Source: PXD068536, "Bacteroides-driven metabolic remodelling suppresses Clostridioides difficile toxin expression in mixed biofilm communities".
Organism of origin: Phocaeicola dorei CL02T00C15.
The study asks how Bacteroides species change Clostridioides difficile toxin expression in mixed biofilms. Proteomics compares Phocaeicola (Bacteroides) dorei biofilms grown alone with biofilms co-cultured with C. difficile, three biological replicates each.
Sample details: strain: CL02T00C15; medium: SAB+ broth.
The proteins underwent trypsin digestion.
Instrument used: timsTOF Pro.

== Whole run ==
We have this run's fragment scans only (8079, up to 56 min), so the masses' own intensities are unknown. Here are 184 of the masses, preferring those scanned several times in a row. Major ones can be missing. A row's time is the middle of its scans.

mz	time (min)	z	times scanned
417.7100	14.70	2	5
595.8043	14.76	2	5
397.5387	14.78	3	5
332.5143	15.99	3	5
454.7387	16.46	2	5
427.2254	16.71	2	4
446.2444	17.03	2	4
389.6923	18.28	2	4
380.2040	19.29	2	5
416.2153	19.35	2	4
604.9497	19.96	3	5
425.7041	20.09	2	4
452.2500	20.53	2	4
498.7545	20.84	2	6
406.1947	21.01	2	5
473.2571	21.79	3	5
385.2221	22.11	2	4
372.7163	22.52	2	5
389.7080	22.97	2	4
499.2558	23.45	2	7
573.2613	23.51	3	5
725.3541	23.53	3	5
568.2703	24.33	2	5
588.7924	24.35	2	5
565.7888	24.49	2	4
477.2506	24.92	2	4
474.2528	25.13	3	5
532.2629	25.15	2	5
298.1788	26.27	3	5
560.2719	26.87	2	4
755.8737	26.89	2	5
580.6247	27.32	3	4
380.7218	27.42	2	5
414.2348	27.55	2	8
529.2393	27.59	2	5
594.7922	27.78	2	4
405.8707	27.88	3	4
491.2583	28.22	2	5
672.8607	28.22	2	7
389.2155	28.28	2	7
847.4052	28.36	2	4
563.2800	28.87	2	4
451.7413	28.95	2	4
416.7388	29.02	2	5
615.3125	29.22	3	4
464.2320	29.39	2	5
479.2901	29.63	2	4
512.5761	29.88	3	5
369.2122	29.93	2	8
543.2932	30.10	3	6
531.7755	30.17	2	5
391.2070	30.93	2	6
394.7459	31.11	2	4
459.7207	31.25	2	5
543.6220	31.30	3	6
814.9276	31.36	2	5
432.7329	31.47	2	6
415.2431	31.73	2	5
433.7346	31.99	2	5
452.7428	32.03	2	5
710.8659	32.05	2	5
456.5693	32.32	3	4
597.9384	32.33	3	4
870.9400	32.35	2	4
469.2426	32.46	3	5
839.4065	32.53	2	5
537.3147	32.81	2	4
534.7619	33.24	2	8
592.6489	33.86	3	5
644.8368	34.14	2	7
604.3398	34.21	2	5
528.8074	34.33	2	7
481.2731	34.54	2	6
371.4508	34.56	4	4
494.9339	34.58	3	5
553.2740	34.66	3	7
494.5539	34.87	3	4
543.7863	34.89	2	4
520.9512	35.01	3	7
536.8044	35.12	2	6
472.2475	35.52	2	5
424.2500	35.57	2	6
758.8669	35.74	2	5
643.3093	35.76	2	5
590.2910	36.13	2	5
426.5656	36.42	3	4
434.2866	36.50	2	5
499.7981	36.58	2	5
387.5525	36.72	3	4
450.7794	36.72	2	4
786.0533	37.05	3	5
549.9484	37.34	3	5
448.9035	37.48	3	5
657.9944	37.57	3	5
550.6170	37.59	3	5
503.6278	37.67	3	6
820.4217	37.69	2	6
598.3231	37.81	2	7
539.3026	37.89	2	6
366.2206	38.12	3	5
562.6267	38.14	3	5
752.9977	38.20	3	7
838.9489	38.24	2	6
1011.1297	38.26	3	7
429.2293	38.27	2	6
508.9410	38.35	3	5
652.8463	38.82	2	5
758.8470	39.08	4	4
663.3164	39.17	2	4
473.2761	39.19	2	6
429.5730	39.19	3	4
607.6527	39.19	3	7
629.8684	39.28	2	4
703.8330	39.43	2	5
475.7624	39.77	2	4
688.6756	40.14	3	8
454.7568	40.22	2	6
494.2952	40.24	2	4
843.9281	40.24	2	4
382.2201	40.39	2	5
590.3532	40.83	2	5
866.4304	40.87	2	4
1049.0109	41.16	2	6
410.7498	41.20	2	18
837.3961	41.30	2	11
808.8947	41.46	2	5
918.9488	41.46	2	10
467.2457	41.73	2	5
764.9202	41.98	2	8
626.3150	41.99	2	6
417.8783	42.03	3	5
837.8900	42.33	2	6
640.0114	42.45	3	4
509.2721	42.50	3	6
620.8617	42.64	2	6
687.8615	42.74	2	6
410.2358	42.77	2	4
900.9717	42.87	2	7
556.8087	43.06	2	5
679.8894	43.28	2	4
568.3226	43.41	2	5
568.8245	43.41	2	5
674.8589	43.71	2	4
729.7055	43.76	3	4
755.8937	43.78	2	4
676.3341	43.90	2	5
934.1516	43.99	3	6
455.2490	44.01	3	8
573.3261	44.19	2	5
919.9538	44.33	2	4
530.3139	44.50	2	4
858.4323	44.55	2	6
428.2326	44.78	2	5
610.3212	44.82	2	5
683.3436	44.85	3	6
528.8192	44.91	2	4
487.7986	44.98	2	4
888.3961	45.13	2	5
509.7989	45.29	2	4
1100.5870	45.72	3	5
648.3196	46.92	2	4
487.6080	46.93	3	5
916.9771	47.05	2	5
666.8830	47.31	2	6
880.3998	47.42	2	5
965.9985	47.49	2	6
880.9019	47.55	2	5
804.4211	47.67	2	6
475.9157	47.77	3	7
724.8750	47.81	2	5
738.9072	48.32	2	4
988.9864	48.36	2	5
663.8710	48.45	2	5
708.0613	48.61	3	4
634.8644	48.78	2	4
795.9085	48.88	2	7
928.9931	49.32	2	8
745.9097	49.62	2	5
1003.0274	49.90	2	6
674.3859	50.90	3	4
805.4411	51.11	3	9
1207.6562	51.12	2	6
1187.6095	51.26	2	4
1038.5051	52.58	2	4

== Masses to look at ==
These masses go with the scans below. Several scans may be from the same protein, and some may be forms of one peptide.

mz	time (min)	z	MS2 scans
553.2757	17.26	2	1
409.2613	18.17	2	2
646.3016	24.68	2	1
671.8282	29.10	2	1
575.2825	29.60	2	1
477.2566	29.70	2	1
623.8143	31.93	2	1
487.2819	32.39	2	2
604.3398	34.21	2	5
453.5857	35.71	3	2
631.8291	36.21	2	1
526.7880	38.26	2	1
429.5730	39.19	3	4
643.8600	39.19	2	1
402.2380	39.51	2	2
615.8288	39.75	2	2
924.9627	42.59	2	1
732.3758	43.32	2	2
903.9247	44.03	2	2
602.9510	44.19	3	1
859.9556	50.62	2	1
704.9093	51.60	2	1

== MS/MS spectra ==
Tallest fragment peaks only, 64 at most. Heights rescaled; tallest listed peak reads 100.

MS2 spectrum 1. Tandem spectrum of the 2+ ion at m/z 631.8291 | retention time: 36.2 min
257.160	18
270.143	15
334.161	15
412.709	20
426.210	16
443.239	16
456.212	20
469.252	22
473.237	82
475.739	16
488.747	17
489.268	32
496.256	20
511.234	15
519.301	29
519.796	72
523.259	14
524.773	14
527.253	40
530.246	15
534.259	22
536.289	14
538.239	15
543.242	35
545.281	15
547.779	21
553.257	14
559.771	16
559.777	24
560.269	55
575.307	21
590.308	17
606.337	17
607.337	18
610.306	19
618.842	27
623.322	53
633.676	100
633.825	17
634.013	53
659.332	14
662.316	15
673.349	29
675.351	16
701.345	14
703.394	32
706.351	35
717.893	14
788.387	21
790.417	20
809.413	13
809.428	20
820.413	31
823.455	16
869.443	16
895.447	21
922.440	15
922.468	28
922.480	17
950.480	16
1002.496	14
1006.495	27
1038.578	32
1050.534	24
Assignments: b2 = 257.160; b3-NH3 = 426.210; b3 = 443.239; y4-NH3 = 456.212; y4 = 473.237; y5-NH3 = 543.242; y5 = 560.269; b4 = 590.308; prec-NH3²⁺ = 623.322; y6 = 673.349; b5 = 703.394; b6 = 790.417; y7 = 820.413; b8 = 1002.496; y8 = 1006.495
Top candidate: KQWFLSPDNK
Chance of being right: 99%

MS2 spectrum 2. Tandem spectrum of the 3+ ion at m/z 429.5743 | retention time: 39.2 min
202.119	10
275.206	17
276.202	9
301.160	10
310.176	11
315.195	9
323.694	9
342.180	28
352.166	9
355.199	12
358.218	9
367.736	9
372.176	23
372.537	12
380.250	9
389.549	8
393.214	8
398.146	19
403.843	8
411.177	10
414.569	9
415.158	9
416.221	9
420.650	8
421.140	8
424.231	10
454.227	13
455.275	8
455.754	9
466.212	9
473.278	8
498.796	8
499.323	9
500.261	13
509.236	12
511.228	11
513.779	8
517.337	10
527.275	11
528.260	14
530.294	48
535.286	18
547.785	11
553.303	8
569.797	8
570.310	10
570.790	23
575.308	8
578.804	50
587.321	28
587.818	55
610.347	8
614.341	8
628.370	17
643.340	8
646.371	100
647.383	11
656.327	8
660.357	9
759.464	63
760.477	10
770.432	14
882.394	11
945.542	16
Assignments: y2 = 275.206; y5²⁺ = 323.694; b3 = 342.180; IEE internal = 372.176; y7²⁺ = 473.278; y4-H2O = 499.323; a4 = 500.261; b4-NH3 = 511.228; y4 = 517.337; b4 = 528.260; y8²⁺ = 530.294; y9-NH3²⁺ = 578.804; y9²⁺ = 587.321; y5-H2O = 628.370; y5 = 646.371; y6 = 759.464; b7-NH3 = 882.394; y7 = 945.542
Top candidate: INNWIEEIKK
Chance of being right: 99%

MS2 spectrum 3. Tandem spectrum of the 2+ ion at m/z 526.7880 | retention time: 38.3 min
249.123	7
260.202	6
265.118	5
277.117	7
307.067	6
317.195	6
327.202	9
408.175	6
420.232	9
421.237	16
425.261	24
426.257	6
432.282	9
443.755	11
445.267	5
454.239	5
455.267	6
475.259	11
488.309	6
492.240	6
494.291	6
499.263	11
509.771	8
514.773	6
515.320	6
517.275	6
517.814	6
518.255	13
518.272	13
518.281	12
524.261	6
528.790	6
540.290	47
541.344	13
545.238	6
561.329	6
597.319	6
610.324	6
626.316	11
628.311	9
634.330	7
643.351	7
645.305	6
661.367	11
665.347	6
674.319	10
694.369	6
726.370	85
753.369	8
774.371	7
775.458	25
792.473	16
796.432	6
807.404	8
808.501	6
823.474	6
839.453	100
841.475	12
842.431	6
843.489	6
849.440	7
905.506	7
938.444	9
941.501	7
Assignments: b3 = 327.202; y6²⁺ = 420.232; y3 = 425.261; prec-NH3²⁺ = 518.272; y4 = 540.290; b5 = 628.311; y5 = 726.370; y6 = 839.453
Top candidate: NVIWDLHR
Chance of being right: 95%

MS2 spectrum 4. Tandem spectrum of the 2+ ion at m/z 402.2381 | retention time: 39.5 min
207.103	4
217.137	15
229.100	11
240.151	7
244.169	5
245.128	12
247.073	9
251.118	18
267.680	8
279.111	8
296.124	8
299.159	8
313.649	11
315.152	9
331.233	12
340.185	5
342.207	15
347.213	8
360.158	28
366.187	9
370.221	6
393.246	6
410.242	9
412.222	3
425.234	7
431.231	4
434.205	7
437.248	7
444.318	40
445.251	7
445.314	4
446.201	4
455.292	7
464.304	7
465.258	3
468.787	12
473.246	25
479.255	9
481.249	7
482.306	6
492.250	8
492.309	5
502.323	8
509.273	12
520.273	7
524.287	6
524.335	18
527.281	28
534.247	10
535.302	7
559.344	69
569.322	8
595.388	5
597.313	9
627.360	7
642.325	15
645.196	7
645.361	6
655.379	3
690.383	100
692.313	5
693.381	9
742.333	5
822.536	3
Assignments: a2 = 217.137; b2 = 245.128; MD internal = 247.073; y3 = 331.233; b3 = 360.158; y4 = 444.318; a4 = 445.251; b4 = 473.246; y5 = 559.344; y6 = 690.383
Top candidate: LMDIAIK
Chance of being right: 85%

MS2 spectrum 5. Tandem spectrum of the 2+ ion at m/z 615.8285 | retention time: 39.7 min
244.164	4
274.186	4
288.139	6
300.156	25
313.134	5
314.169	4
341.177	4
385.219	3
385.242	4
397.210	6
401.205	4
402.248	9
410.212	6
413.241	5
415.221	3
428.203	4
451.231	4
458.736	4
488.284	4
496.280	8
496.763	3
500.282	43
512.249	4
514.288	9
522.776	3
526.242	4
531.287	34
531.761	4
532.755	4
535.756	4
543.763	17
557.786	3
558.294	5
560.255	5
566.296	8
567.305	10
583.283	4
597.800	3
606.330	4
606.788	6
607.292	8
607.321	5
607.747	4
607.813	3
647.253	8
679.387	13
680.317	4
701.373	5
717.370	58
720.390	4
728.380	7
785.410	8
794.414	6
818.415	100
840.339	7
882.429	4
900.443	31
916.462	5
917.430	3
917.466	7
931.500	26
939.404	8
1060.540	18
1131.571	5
Assignments: y2 = 274.186; b3 = 300.156; AEI internal = 314.169; y3-NH3 = 385.219; a4 = 385.242; y6-NH3²⁺ = 401.205; y3 = 402.248; b4 = 413.241; AEIT internal = 415.221; b5-H2O = 496.280; b5 = 514.288; y4 = 531.287; y9-NH3²⁺ = 557.786; y9²⁺ = 566.296; prec-NH3²⁺ = 607.321; y5 = 717.370; y6 = 818.415; y7 = 931.500; y8 = 1060.540; y9 = 1131.571
Top candidate: VAEITWEQVR
Chance of being right: 99%

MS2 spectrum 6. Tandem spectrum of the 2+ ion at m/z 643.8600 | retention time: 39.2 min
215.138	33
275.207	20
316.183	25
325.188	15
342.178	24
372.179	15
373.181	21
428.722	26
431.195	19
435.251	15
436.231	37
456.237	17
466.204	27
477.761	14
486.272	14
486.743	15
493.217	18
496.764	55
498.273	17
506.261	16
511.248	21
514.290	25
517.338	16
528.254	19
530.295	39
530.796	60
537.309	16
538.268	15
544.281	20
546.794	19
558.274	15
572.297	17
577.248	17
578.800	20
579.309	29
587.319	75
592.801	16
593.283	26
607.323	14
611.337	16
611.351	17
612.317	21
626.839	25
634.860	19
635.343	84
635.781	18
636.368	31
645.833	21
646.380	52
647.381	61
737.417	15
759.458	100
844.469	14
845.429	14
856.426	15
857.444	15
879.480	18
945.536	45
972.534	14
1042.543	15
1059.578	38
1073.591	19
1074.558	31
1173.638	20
Same neutral mass as scan 2, at another charge and at about the same time. The peaks in common include that scan's b4, y2, y4, y5, y6, y7, y8²⁺ and y9²⁺.
Assignments: y2 = 275.207; b3 = 342.178; IEE internal = 372.179; y4 = 517.338; b4 = 528.254; y8²⁺ = 530.295; y9-NH3²⁺ = 578.800; y9²⁺ = 587.319; prec-H2O²⁺ = 634.860; prec-NH3²⁺ = 635.343; y5 = 646.380; y6 = 759.458; y7 = 945.536; y8-NH3 = 1042.543; y8 = 1059.578; y9 = 1173.638
Top candidate: INNWIEEIKK
Chance of being right: 99%

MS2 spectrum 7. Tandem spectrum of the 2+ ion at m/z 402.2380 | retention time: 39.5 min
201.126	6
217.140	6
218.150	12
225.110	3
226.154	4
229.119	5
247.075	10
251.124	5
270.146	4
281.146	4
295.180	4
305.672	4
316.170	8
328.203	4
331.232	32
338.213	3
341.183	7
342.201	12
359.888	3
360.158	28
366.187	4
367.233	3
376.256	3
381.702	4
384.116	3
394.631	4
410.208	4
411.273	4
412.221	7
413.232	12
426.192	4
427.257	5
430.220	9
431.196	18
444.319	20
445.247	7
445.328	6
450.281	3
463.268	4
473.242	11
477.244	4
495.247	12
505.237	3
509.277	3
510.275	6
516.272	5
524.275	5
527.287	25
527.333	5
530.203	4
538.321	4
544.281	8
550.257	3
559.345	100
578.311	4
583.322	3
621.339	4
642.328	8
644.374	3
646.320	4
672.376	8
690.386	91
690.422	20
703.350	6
Same precursor as scan 4 and at about the same time. Shared peaks include that scan's b3, b4, y3, y4, y5 and y6.
Assignments: a2 = 217.140; DI internal = 229.119; MD internal = 247.075; y3 = 331.232; b3 = 360.158; MDIA internal = 431.196; y4 = 444.319; a4 = 445.247; b4 = 473.242; b5 = 544.281; y5 = 559.345; y6-H2O = 672.376; y6 = 690.386
Top candidate: LMDIAIK
Chance of being right: 95%

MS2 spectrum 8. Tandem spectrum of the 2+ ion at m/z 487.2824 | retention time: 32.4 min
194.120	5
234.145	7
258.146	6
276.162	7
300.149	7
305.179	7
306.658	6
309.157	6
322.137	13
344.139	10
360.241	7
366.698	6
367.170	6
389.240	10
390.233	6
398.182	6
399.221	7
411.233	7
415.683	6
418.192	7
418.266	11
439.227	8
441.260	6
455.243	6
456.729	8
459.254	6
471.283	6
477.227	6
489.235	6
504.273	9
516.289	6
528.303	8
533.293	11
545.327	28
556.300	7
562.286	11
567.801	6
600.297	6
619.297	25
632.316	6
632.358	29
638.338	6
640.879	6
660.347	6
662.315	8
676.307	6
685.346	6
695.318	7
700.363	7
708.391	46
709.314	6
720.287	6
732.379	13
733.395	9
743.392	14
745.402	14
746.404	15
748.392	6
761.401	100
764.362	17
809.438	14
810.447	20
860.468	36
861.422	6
Assignments: y2 = 234.145; y5-H2O²⁺ = 258.146; y3 = 305.179; VDIA internal = 399.221; y4 = 418.266; a5 = 528.303; y5 = 533.293; b5 = 556.300; y6 = 632.358; y7-H2O = 743.392; y7 = 761.401; b8-H2O = 809.438; y8 = 860.468
Top candidate: IVEVDIASK
Chance of being right: 99%

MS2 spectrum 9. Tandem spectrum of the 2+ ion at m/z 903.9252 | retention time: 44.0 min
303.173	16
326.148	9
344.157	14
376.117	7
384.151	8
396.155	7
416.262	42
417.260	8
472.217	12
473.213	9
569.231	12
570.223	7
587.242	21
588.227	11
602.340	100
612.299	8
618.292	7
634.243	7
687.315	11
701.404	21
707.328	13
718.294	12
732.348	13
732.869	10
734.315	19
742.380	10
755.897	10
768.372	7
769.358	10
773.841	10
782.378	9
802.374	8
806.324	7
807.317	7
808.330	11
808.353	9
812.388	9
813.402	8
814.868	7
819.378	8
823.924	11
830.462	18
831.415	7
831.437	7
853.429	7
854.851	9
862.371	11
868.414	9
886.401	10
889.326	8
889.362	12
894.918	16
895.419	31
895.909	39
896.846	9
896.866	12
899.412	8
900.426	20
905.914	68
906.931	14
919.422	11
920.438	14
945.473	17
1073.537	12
Assignments: y2 = 303.173; b4-H2O = 326.148; b4 = 344.157; y3 = 416.262; b5 = 472.217; b6-H2O = 569.231; b6-NH3 = 570.223; b6 = 587.242; y4 = 602.340; y5 = 701.404; y11²⁺ = 732.348; b7 = 734.315; y13-H2O²⁺ = 802.374; y6 = 830.462; b8 = 862.371; y14²⁺ = 868.414; prec-H2O²⁺ = 894.918; prec-NH3²⁺ = 895.419; y7 = 945.473; y8 = 1073.537
Top candidate: ANSAQDFQDEVWLQR
Chance of being right: 99%

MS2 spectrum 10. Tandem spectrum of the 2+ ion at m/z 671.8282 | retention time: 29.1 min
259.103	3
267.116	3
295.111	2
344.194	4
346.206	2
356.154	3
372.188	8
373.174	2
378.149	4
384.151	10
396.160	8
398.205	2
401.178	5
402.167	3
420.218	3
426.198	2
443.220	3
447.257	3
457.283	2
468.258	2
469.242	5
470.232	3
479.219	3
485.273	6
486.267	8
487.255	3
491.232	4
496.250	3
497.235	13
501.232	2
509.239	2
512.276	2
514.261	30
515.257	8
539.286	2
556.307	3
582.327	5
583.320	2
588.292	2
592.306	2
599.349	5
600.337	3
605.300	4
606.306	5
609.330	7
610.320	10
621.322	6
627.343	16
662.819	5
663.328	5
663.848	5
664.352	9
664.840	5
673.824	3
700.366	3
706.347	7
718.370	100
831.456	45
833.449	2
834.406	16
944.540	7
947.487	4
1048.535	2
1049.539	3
Assignments: a2 = 267.116; b2 = 295.111; b3-H2O = 378.149; b3 = 396.160; y4 = 420.218; b4-H2O = 491.232; b4 = 509.239; y6 = 605.300; y11²⁺ = 606.306; prec-H2O²⁺ = 662.819; y7 = 706.347; y8 = 834.406; y9 = 947.487; y10 = 1048.535; y10 M+1 = 1049.539
Top candidate: MYTIQTNASGTR
Chance of being right: 99%

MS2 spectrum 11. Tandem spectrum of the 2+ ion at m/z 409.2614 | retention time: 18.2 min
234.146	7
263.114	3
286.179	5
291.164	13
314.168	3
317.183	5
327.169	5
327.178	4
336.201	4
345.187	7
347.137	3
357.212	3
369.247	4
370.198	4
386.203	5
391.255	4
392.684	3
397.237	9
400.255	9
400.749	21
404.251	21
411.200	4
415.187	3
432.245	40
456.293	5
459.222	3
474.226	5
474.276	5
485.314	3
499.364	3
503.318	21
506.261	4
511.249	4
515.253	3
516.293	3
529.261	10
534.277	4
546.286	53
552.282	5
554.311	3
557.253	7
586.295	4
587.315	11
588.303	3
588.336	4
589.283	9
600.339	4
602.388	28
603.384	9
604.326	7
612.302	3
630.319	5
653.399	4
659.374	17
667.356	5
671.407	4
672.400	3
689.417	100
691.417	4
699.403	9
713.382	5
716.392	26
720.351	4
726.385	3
Assignments: y2 = 234.146; b3 = 286.179; y3 = 291.164; b4-NH3 = 397.237; prec-H2O²⁺ = 400.255; prec-NH3²⁺ = 400.749; y4 = 404.251; y6 = 603.384; b7-H2O = 653.399; b7 = 671.407
Top candidate: TLAKIGSK
Chance of being right: 80%

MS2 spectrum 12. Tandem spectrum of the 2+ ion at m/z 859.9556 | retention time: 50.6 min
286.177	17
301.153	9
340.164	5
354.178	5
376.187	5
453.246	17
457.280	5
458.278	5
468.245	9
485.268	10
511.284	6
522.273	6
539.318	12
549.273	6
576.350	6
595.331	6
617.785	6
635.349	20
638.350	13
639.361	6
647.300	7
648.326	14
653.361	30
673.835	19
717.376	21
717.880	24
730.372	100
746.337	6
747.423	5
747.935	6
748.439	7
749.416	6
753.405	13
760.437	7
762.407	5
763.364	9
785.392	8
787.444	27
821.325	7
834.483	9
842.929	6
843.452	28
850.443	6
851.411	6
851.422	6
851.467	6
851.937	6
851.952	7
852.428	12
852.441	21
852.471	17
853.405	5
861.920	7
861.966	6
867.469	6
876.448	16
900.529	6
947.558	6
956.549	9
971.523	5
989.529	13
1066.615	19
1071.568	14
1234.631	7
Assignments: b3 = 301.153; b4-H2O = 354.178; a5 = 457.280; b5-NH3 = 468.245; b5 = 485.268; b6 = 648.326; y6 = 730.372; b7-NH3 = 746.337; y13²⁺ = 753.405; b7 = 763.364; y7 = 843.452; prec-NH3²⁺ = 851.422; b8 = 876.448; y8 = 956.549; b9-H2O = 971.523; b9 = 989.529; y9 = 1071.568; y10 = 1234.631
Top candidate: VNSALYDLIPETDIR
Chance of being right: 99%

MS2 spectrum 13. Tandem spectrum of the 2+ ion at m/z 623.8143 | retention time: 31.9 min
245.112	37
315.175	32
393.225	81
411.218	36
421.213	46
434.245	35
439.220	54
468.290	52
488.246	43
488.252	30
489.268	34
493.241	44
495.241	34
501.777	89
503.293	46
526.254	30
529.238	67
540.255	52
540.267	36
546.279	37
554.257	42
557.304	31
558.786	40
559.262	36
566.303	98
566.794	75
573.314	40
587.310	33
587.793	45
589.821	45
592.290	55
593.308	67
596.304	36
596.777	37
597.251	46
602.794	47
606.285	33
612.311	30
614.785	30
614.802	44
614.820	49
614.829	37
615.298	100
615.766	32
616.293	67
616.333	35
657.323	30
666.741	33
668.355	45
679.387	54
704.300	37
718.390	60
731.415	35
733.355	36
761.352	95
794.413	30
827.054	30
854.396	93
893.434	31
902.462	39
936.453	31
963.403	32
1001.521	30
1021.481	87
Assignments: y3 = 393.225; y8²⁺ = 501.777; b4 = 529.238; y9²⁺ = 566.303; prec-H2O²⁺ = 614.802; prec-NH3²⁺ = 615.298; y6 = 718.390; b7 = 854.396
Top candidate: DEQRPLDFAR
Chance of being right: 90%

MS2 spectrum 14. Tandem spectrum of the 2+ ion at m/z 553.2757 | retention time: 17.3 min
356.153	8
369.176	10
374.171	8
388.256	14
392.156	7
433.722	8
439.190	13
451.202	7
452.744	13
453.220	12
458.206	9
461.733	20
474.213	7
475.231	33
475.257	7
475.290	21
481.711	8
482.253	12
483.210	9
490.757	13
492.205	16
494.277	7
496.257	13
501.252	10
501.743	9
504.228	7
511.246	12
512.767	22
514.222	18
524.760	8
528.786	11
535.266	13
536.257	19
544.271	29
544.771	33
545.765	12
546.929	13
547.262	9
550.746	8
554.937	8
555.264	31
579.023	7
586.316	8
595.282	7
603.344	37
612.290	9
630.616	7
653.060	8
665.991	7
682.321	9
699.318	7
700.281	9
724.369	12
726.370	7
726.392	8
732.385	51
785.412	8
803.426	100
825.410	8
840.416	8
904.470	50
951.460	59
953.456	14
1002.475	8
Assignments: b4-H2O = 356.153; b4 = 374.171; y3 = 388.256; y8²⁺ = 452.744; y4 = 475.290; y9²⁺ = 496.257; prec-H2O²⁺ = 544.271; prec-NH3²⁺ = 544.771; y5-NH3 = 586.316; y5 = 603.344; b7-H2O = 700.281; y6 = 732.385; y7-H2O = 785.412; y7 = 803.426; y8 = 904.470
Top candidate: NSTAEQSIQK
Chance of being right: 99%

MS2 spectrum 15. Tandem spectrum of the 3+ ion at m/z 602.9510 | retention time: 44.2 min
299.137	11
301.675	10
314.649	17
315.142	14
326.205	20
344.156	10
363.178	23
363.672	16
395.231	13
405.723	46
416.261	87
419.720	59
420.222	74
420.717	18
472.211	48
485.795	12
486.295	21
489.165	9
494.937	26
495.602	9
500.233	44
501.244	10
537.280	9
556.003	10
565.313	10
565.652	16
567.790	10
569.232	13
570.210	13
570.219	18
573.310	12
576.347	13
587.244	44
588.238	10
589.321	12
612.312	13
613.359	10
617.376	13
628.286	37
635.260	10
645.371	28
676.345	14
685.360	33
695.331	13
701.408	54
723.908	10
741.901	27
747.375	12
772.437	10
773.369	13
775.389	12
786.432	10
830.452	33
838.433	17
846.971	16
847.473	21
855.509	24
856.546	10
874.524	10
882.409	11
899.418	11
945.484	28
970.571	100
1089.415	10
The same neutral mass as scan 9, in a different charge state and at about the same time. Recurring here: scan 9's b4, b5, b6, y3, y5, y6 and y7.
Assignments: y4²⁺ = 301.675; b4 = 344.156; y3 = 416.261; b5 = 472.211; y8²⁺ = 537.280; b6-H2O = 569.232; b6-NH3 = 570.219; b6 = 587.244; y5 = 701.408; y6 = 830.452; y7 = 945.484; b10-NH3 = 1089.415
Top candidate: ANSAQDFQDEVWLQR
Chance of being right: 99%

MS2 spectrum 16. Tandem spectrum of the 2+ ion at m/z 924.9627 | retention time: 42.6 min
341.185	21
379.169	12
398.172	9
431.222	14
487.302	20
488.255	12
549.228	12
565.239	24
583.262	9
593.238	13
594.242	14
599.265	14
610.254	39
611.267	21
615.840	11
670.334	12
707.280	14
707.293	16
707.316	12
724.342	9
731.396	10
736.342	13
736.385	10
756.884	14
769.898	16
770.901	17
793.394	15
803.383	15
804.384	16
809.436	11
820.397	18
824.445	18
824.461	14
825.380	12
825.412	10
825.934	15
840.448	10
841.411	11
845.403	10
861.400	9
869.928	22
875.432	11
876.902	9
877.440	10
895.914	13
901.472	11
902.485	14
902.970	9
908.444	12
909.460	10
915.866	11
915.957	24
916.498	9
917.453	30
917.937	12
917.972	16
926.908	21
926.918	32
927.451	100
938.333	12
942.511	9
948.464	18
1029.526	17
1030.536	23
Assignments: y4 = 487.302; b5-NH3 = 593.238; b5 = 610.254; b6 = 707.316; y15²⁺ = 769.898; b7-NH3 = 803.383; b7-NH3 M+1 = 804.384; b7 = 820.397; y8 = 901.472; prec-H2O²⁺ = 915.957; b9 = 948.464; y10 = 1029.526
Top candidate: FYQGNPIGAAEDVNVVR
Chance of being right: 90%

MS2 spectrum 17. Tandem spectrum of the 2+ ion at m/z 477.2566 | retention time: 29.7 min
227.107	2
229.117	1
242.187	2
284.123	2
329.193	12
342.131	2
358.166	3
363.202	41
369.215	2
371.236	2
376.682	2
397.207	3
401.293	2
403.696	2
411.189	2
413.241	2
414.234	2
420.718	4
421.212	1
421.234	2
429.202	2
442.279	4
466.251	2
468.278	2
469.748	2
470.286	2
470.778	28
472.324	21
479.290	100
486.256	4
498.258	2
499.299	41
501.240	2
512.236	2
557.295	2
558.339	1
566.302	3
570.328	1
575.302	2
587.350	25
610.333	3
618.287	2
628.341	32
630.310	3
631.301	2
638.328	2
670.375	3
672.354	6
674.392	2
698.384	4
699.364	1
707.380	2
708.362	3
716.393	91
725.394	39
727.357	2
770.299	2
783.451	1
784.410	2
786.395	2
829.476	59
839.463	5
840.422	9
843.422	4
Assignments: b2 = 229.117; PEG internal = 284.123; y3 = 329.193; DPE internal = 342.131; y7²⁺ = 363.202; PEGL internal = 397.207; y8²⁺ = 420.718; y4 = 442.279; y5 = 499.299; b5 = 512.236; y6-H2O = 610.333; y6 = 628.341; y7-H2O = 707.380; y7-NH3 = 708.362; y7 = 725.394; y8 = 840.422
Top candidate: IDPEGLPGR
Chance of being right: 99%

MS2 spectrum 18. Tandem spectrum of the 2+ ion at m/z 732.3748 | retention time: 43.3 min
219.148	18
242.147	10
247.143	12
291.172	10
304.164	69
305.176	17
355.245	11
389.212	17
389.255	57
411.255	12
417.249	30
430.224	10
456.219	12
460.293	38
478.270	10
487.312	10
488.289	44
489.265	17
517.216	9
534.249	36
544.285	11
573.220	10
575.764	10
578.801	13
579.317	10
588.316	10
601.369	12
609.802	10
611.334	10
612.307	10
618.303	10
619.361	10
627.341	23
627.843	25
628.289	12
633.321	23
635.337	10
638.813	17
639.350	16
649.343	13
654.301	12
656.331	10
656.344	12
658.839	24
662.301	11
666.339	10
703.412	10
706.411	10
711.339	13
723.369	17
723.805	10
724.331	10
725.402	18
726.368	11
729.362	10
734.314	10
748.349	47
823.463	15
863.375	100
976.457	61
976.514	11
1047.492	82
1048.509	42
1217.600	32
Assignments: a2 = 219.148; b2 = 247.143; b3 = 304.164; a4 = 389.255; b4 = 417.249; a5 = 460.293; b5 = 488.289; y5 = 534.249; b6 = 601.369; y6 = 633.321; y13²⁺ = 658.839; prec-H2O²⁺ = 723.369; y7 = 748.349; y8 = 863.375; y9 = 976.457; y10 = 1047.492; y12 = 1217.600
Top candidate: FVGLALDDVNESGK
Chance of being right: 99%

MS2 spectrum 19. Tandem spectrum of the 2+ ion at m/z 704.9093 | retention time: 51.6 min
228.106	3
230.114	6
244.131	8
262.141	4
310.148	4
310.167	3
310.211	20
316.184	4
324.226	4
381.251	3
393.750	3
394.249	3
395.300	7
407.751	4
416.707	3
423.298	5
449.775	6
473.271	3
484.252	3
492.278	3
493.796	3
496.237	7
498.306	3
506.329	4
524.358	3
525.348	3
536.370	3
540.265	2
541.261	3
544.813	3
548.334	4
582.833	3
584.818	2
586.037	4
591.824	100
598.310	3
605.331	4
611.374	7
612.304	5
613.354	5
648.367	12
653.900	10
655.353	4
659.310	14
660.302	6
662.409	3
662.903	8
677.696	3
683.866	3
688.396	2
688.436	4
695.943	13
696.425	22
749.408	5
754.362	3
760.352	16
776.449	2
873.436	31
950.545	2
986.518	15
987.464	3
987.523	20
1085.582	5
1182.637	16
Assignments: y2-H2O = 244.131; y2 = 262.141; LPV internal = 310.211; b3 = 324.226; a4 = 395.300; b4 = 423.298; y4 = 496.237; y10²⁺ = 591.824; y11²⁺ = 648.367; y5 = 659.310; y6 = 760.352; y7 = 873.436; y8 = 986.518; y9 = 1085.582; y10 = 1182.637
Top candidate: ILPVIITYYADK
Chance of being right: 99%

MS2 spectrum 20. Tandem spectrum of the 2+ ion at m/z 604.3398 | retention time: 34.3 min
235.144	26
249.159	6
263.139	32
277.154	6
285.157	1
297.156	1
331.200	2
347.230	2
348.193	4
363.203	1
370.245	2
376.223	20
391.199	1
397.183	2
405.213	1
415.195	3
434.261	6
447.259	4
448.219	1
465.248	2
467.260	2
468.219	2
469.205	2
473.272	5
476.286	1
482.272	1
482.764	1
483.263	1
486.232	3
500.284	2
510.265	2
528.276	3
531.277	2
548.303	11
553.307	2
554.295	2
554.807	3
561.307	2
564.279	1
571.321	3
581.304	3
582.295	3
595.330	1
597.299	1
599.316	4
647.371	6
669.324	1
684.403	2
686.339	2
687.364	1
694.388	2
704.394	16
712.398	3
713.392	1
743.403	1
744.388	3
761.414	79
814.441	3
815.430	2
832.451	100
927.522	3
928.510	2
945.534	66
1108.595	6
Assignments: -
Top candidate: not identified

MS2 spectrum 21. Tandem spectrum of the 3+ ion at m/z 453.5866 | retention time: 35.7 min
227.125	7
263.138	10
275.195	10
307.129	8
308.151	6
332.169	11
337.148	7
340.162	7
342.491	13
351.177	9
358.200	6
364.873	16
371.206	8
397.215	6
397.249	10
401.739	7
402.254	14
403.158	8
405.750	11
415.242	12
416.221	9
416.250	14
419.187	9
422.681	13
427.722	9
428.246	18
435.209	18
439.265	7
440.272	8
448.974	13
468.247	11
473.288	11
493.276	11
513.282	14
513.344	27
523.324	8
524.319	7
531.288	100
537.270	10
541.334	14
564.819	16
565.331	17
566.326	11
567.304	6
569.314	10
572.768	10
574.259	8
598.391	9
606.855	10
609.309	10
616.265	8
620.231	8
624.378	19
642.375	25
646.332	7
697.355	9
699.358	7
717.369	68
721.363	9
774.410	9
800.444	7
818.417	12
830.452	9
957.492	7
Against scan 5, this peptide measures about 128.10 Da heavier. Recurring here: that scan's y3, y4, y5 and y6. Moved by the same mass: that scan's b3 to 428.246 (b4 here), b4 to 541.334 (b5 here), b5 to 642.375 (b6 here).
Assignments: y3 = 402.254; b4 = 428.246; y4-H2O = 513.282; b5-H2O = 523.324; y4 = 531.288; b5 = 541.334; b6-H2O = 624.378; b6 = 642.375; y5-H2O = 699.358; y5 = 717.369; y6 = 818.417; b8 = 957.492
Top candidate: KVAEITWEQVR
Chance of being right: 99%

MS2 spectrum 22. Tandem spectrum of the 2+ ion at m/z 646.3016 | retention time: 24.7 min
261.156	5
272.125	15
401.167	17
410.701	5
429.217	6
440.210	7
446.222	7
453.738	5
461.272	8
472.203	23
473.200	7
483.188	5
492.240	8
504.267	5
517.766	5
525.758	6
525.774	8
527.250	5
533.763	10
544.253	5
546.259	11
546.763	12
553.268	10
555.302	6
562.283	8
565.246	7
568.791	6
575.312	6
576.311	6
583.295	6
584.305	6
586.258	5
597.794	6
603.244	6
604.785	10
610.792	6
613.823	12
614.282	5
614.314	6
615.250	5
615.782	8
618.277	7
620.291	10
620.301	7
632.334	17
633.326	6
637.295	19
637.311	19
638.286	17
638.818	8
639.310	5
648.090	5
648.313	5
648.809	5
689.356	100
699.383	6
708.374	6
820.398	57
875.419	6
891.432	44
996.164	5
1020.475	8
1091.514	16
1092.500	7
Assignments: y3 = 261.156; b3 = 272.125; b4 = 401.167; y9²⁺ = 410.701; y10²⁺ = 446.222; y5 = 461.272; b5 = 472.203; y12²⁺ = 546.259; y12²⁺ M+1 = 546.763; y6 = 575.312; b6 = 603.244; y7 = 632.334; prec-H2O²⁺ = 637.295; y8 = 689.356; y9 = 820.398; y10 = 891.432; y11 = 1020.475; y12 = 1091.514
Top candidate: AEAEAMGGNLSGGK
Chance of being right: 99%

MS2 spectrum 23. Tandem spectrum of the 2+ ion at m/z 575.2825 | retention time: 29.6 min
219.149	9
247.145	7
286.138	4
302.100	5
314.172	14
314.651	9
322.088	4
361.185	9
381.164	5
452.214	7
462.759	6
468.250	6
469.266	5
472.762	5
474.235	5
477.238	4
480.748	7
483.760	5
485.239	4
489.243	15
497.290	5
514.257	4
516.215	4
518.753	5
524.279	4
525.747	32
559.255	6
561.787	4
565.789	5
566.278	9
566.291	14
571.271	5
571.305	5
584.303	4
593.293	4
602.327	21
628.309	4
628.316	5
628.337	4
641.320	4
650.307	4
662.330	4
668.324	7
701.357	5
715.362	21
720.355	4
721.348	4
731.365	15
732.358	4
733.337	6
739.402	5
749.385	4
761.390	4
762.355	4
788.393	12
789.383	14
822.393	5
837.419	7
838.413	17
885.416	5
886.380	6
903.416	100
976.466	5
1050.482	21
Assignments: -
Top candidate: unassigned

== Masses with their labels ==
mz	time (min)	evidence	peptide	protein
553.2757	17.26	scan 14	NSTAEQSIQK	Membrane protein (A0AA37KL04)
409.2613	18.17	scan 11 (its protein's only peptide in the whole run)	TLAKIGSK (uncertain)	Y-family DNA polymerase (A0A412Z8Y9), if the peptide is right (rests on one peptide)
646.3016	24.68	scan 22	AEAEAMGGNLSGGK	RagB/SusD family nutrient uptake outer membrane protein (A0A6L3J5M7)
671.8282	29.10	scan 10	MYTIQTNASGTR	Uncharacterized protein (A0A5C6KQ32)
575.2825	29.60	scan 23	unknown	-
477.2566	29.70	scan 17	IDPEGLPGR	Tricorn protease homolog (A0A412ZIV9)
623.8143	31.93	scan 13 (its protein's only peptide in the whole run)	DEQRPLDFAR	Peptidyl-prolyl cis-trans isomerase (A0AAX2R8H4) (rests on one peptide)
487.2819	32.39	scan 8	IVEVDIASK	Tricorn protease homolog (A0A412ZIV9)
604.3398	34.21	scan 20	unknown	-
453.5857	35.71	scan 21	KVAEITWEQVR	rplK
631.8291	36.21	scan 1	KQWFLSPDNK	RagB/SusD family nutrient uptake outer membrane protein (A0A6L3J5M7)
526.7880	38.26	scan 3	NVIWDLHR	RagB/SusD family nutrient uptake outer membrane protein (A0AA37KCK7)
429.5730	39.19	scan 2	INNWIEEIKK	fldA
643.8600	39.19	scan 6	INNWIEEIKK	fldA
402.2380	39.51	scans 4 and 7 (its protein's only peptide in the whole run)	LMDIAIK	N-acetyltransferase (A0A412YSM7) (rests on one peptide)
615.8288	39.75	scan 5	VAEITWEQVR	rplK
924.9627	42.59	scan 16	FYQGNPIGAAEDVNVVR	RagB/SusD family nutrient uptake outer membrane protein (A0AA37KCK7)
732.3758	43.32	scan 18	FVGLALDDVNESGK	fldA
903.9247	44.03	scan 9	ANSAQDFQDEVWLQR	RagB/SusD family nutrient uptake outer membrane protein (A0A6L3J5M7)
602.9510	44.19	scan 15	ANSAQDFQDEVWLQR	RagB/SusD family nutrient uptake outer membrane protein (A0A6L3J5M7)
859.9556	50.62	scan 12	VNSALYDLIPETDIR	RagB/SusD family nutrient uptake outer membrane protein (A0A6L3J5M7)
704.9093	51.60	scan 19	ILPVIITYYADK	rplK

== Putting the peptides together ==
- Scans 1, 9, 12, 15 and 22: 4 peptides of RagB/SusD family nutrient uptake outer membrane protein (F2Z07_07120, A0A6L3J5M7). These scans cover residues 329-353, 410-423 and 442-456 of its 528 residues.
- Scans 2, 6 and 18: 2 peptides of Flavodoxin (fldA, A0A076INL0). These scans cover residues 138-151 and 156-165 of its 167 residues.
- Scans 3 and 16: 2 peptides of RagB/SusD family nutrient uptake outer membrane protein (CE91St7_06020, A0AA37KCK7). These scans cover residues 283-290 and 507-523 of its 674 residues.
- Scans 5, 19 and 21: 3 peptides of Large ribosomal subunit protein uL11 (rplK, A0AA95HTA9). These scans cover residues 53-64 and 96-106 of its 152 residues.
- Scans 8 and 17: 2 peptides of Tricorn protease homolog (DWW04_03340, A0A412ZIV9). These scans cover residues 422-430 and 570-578 of its 1074 residues.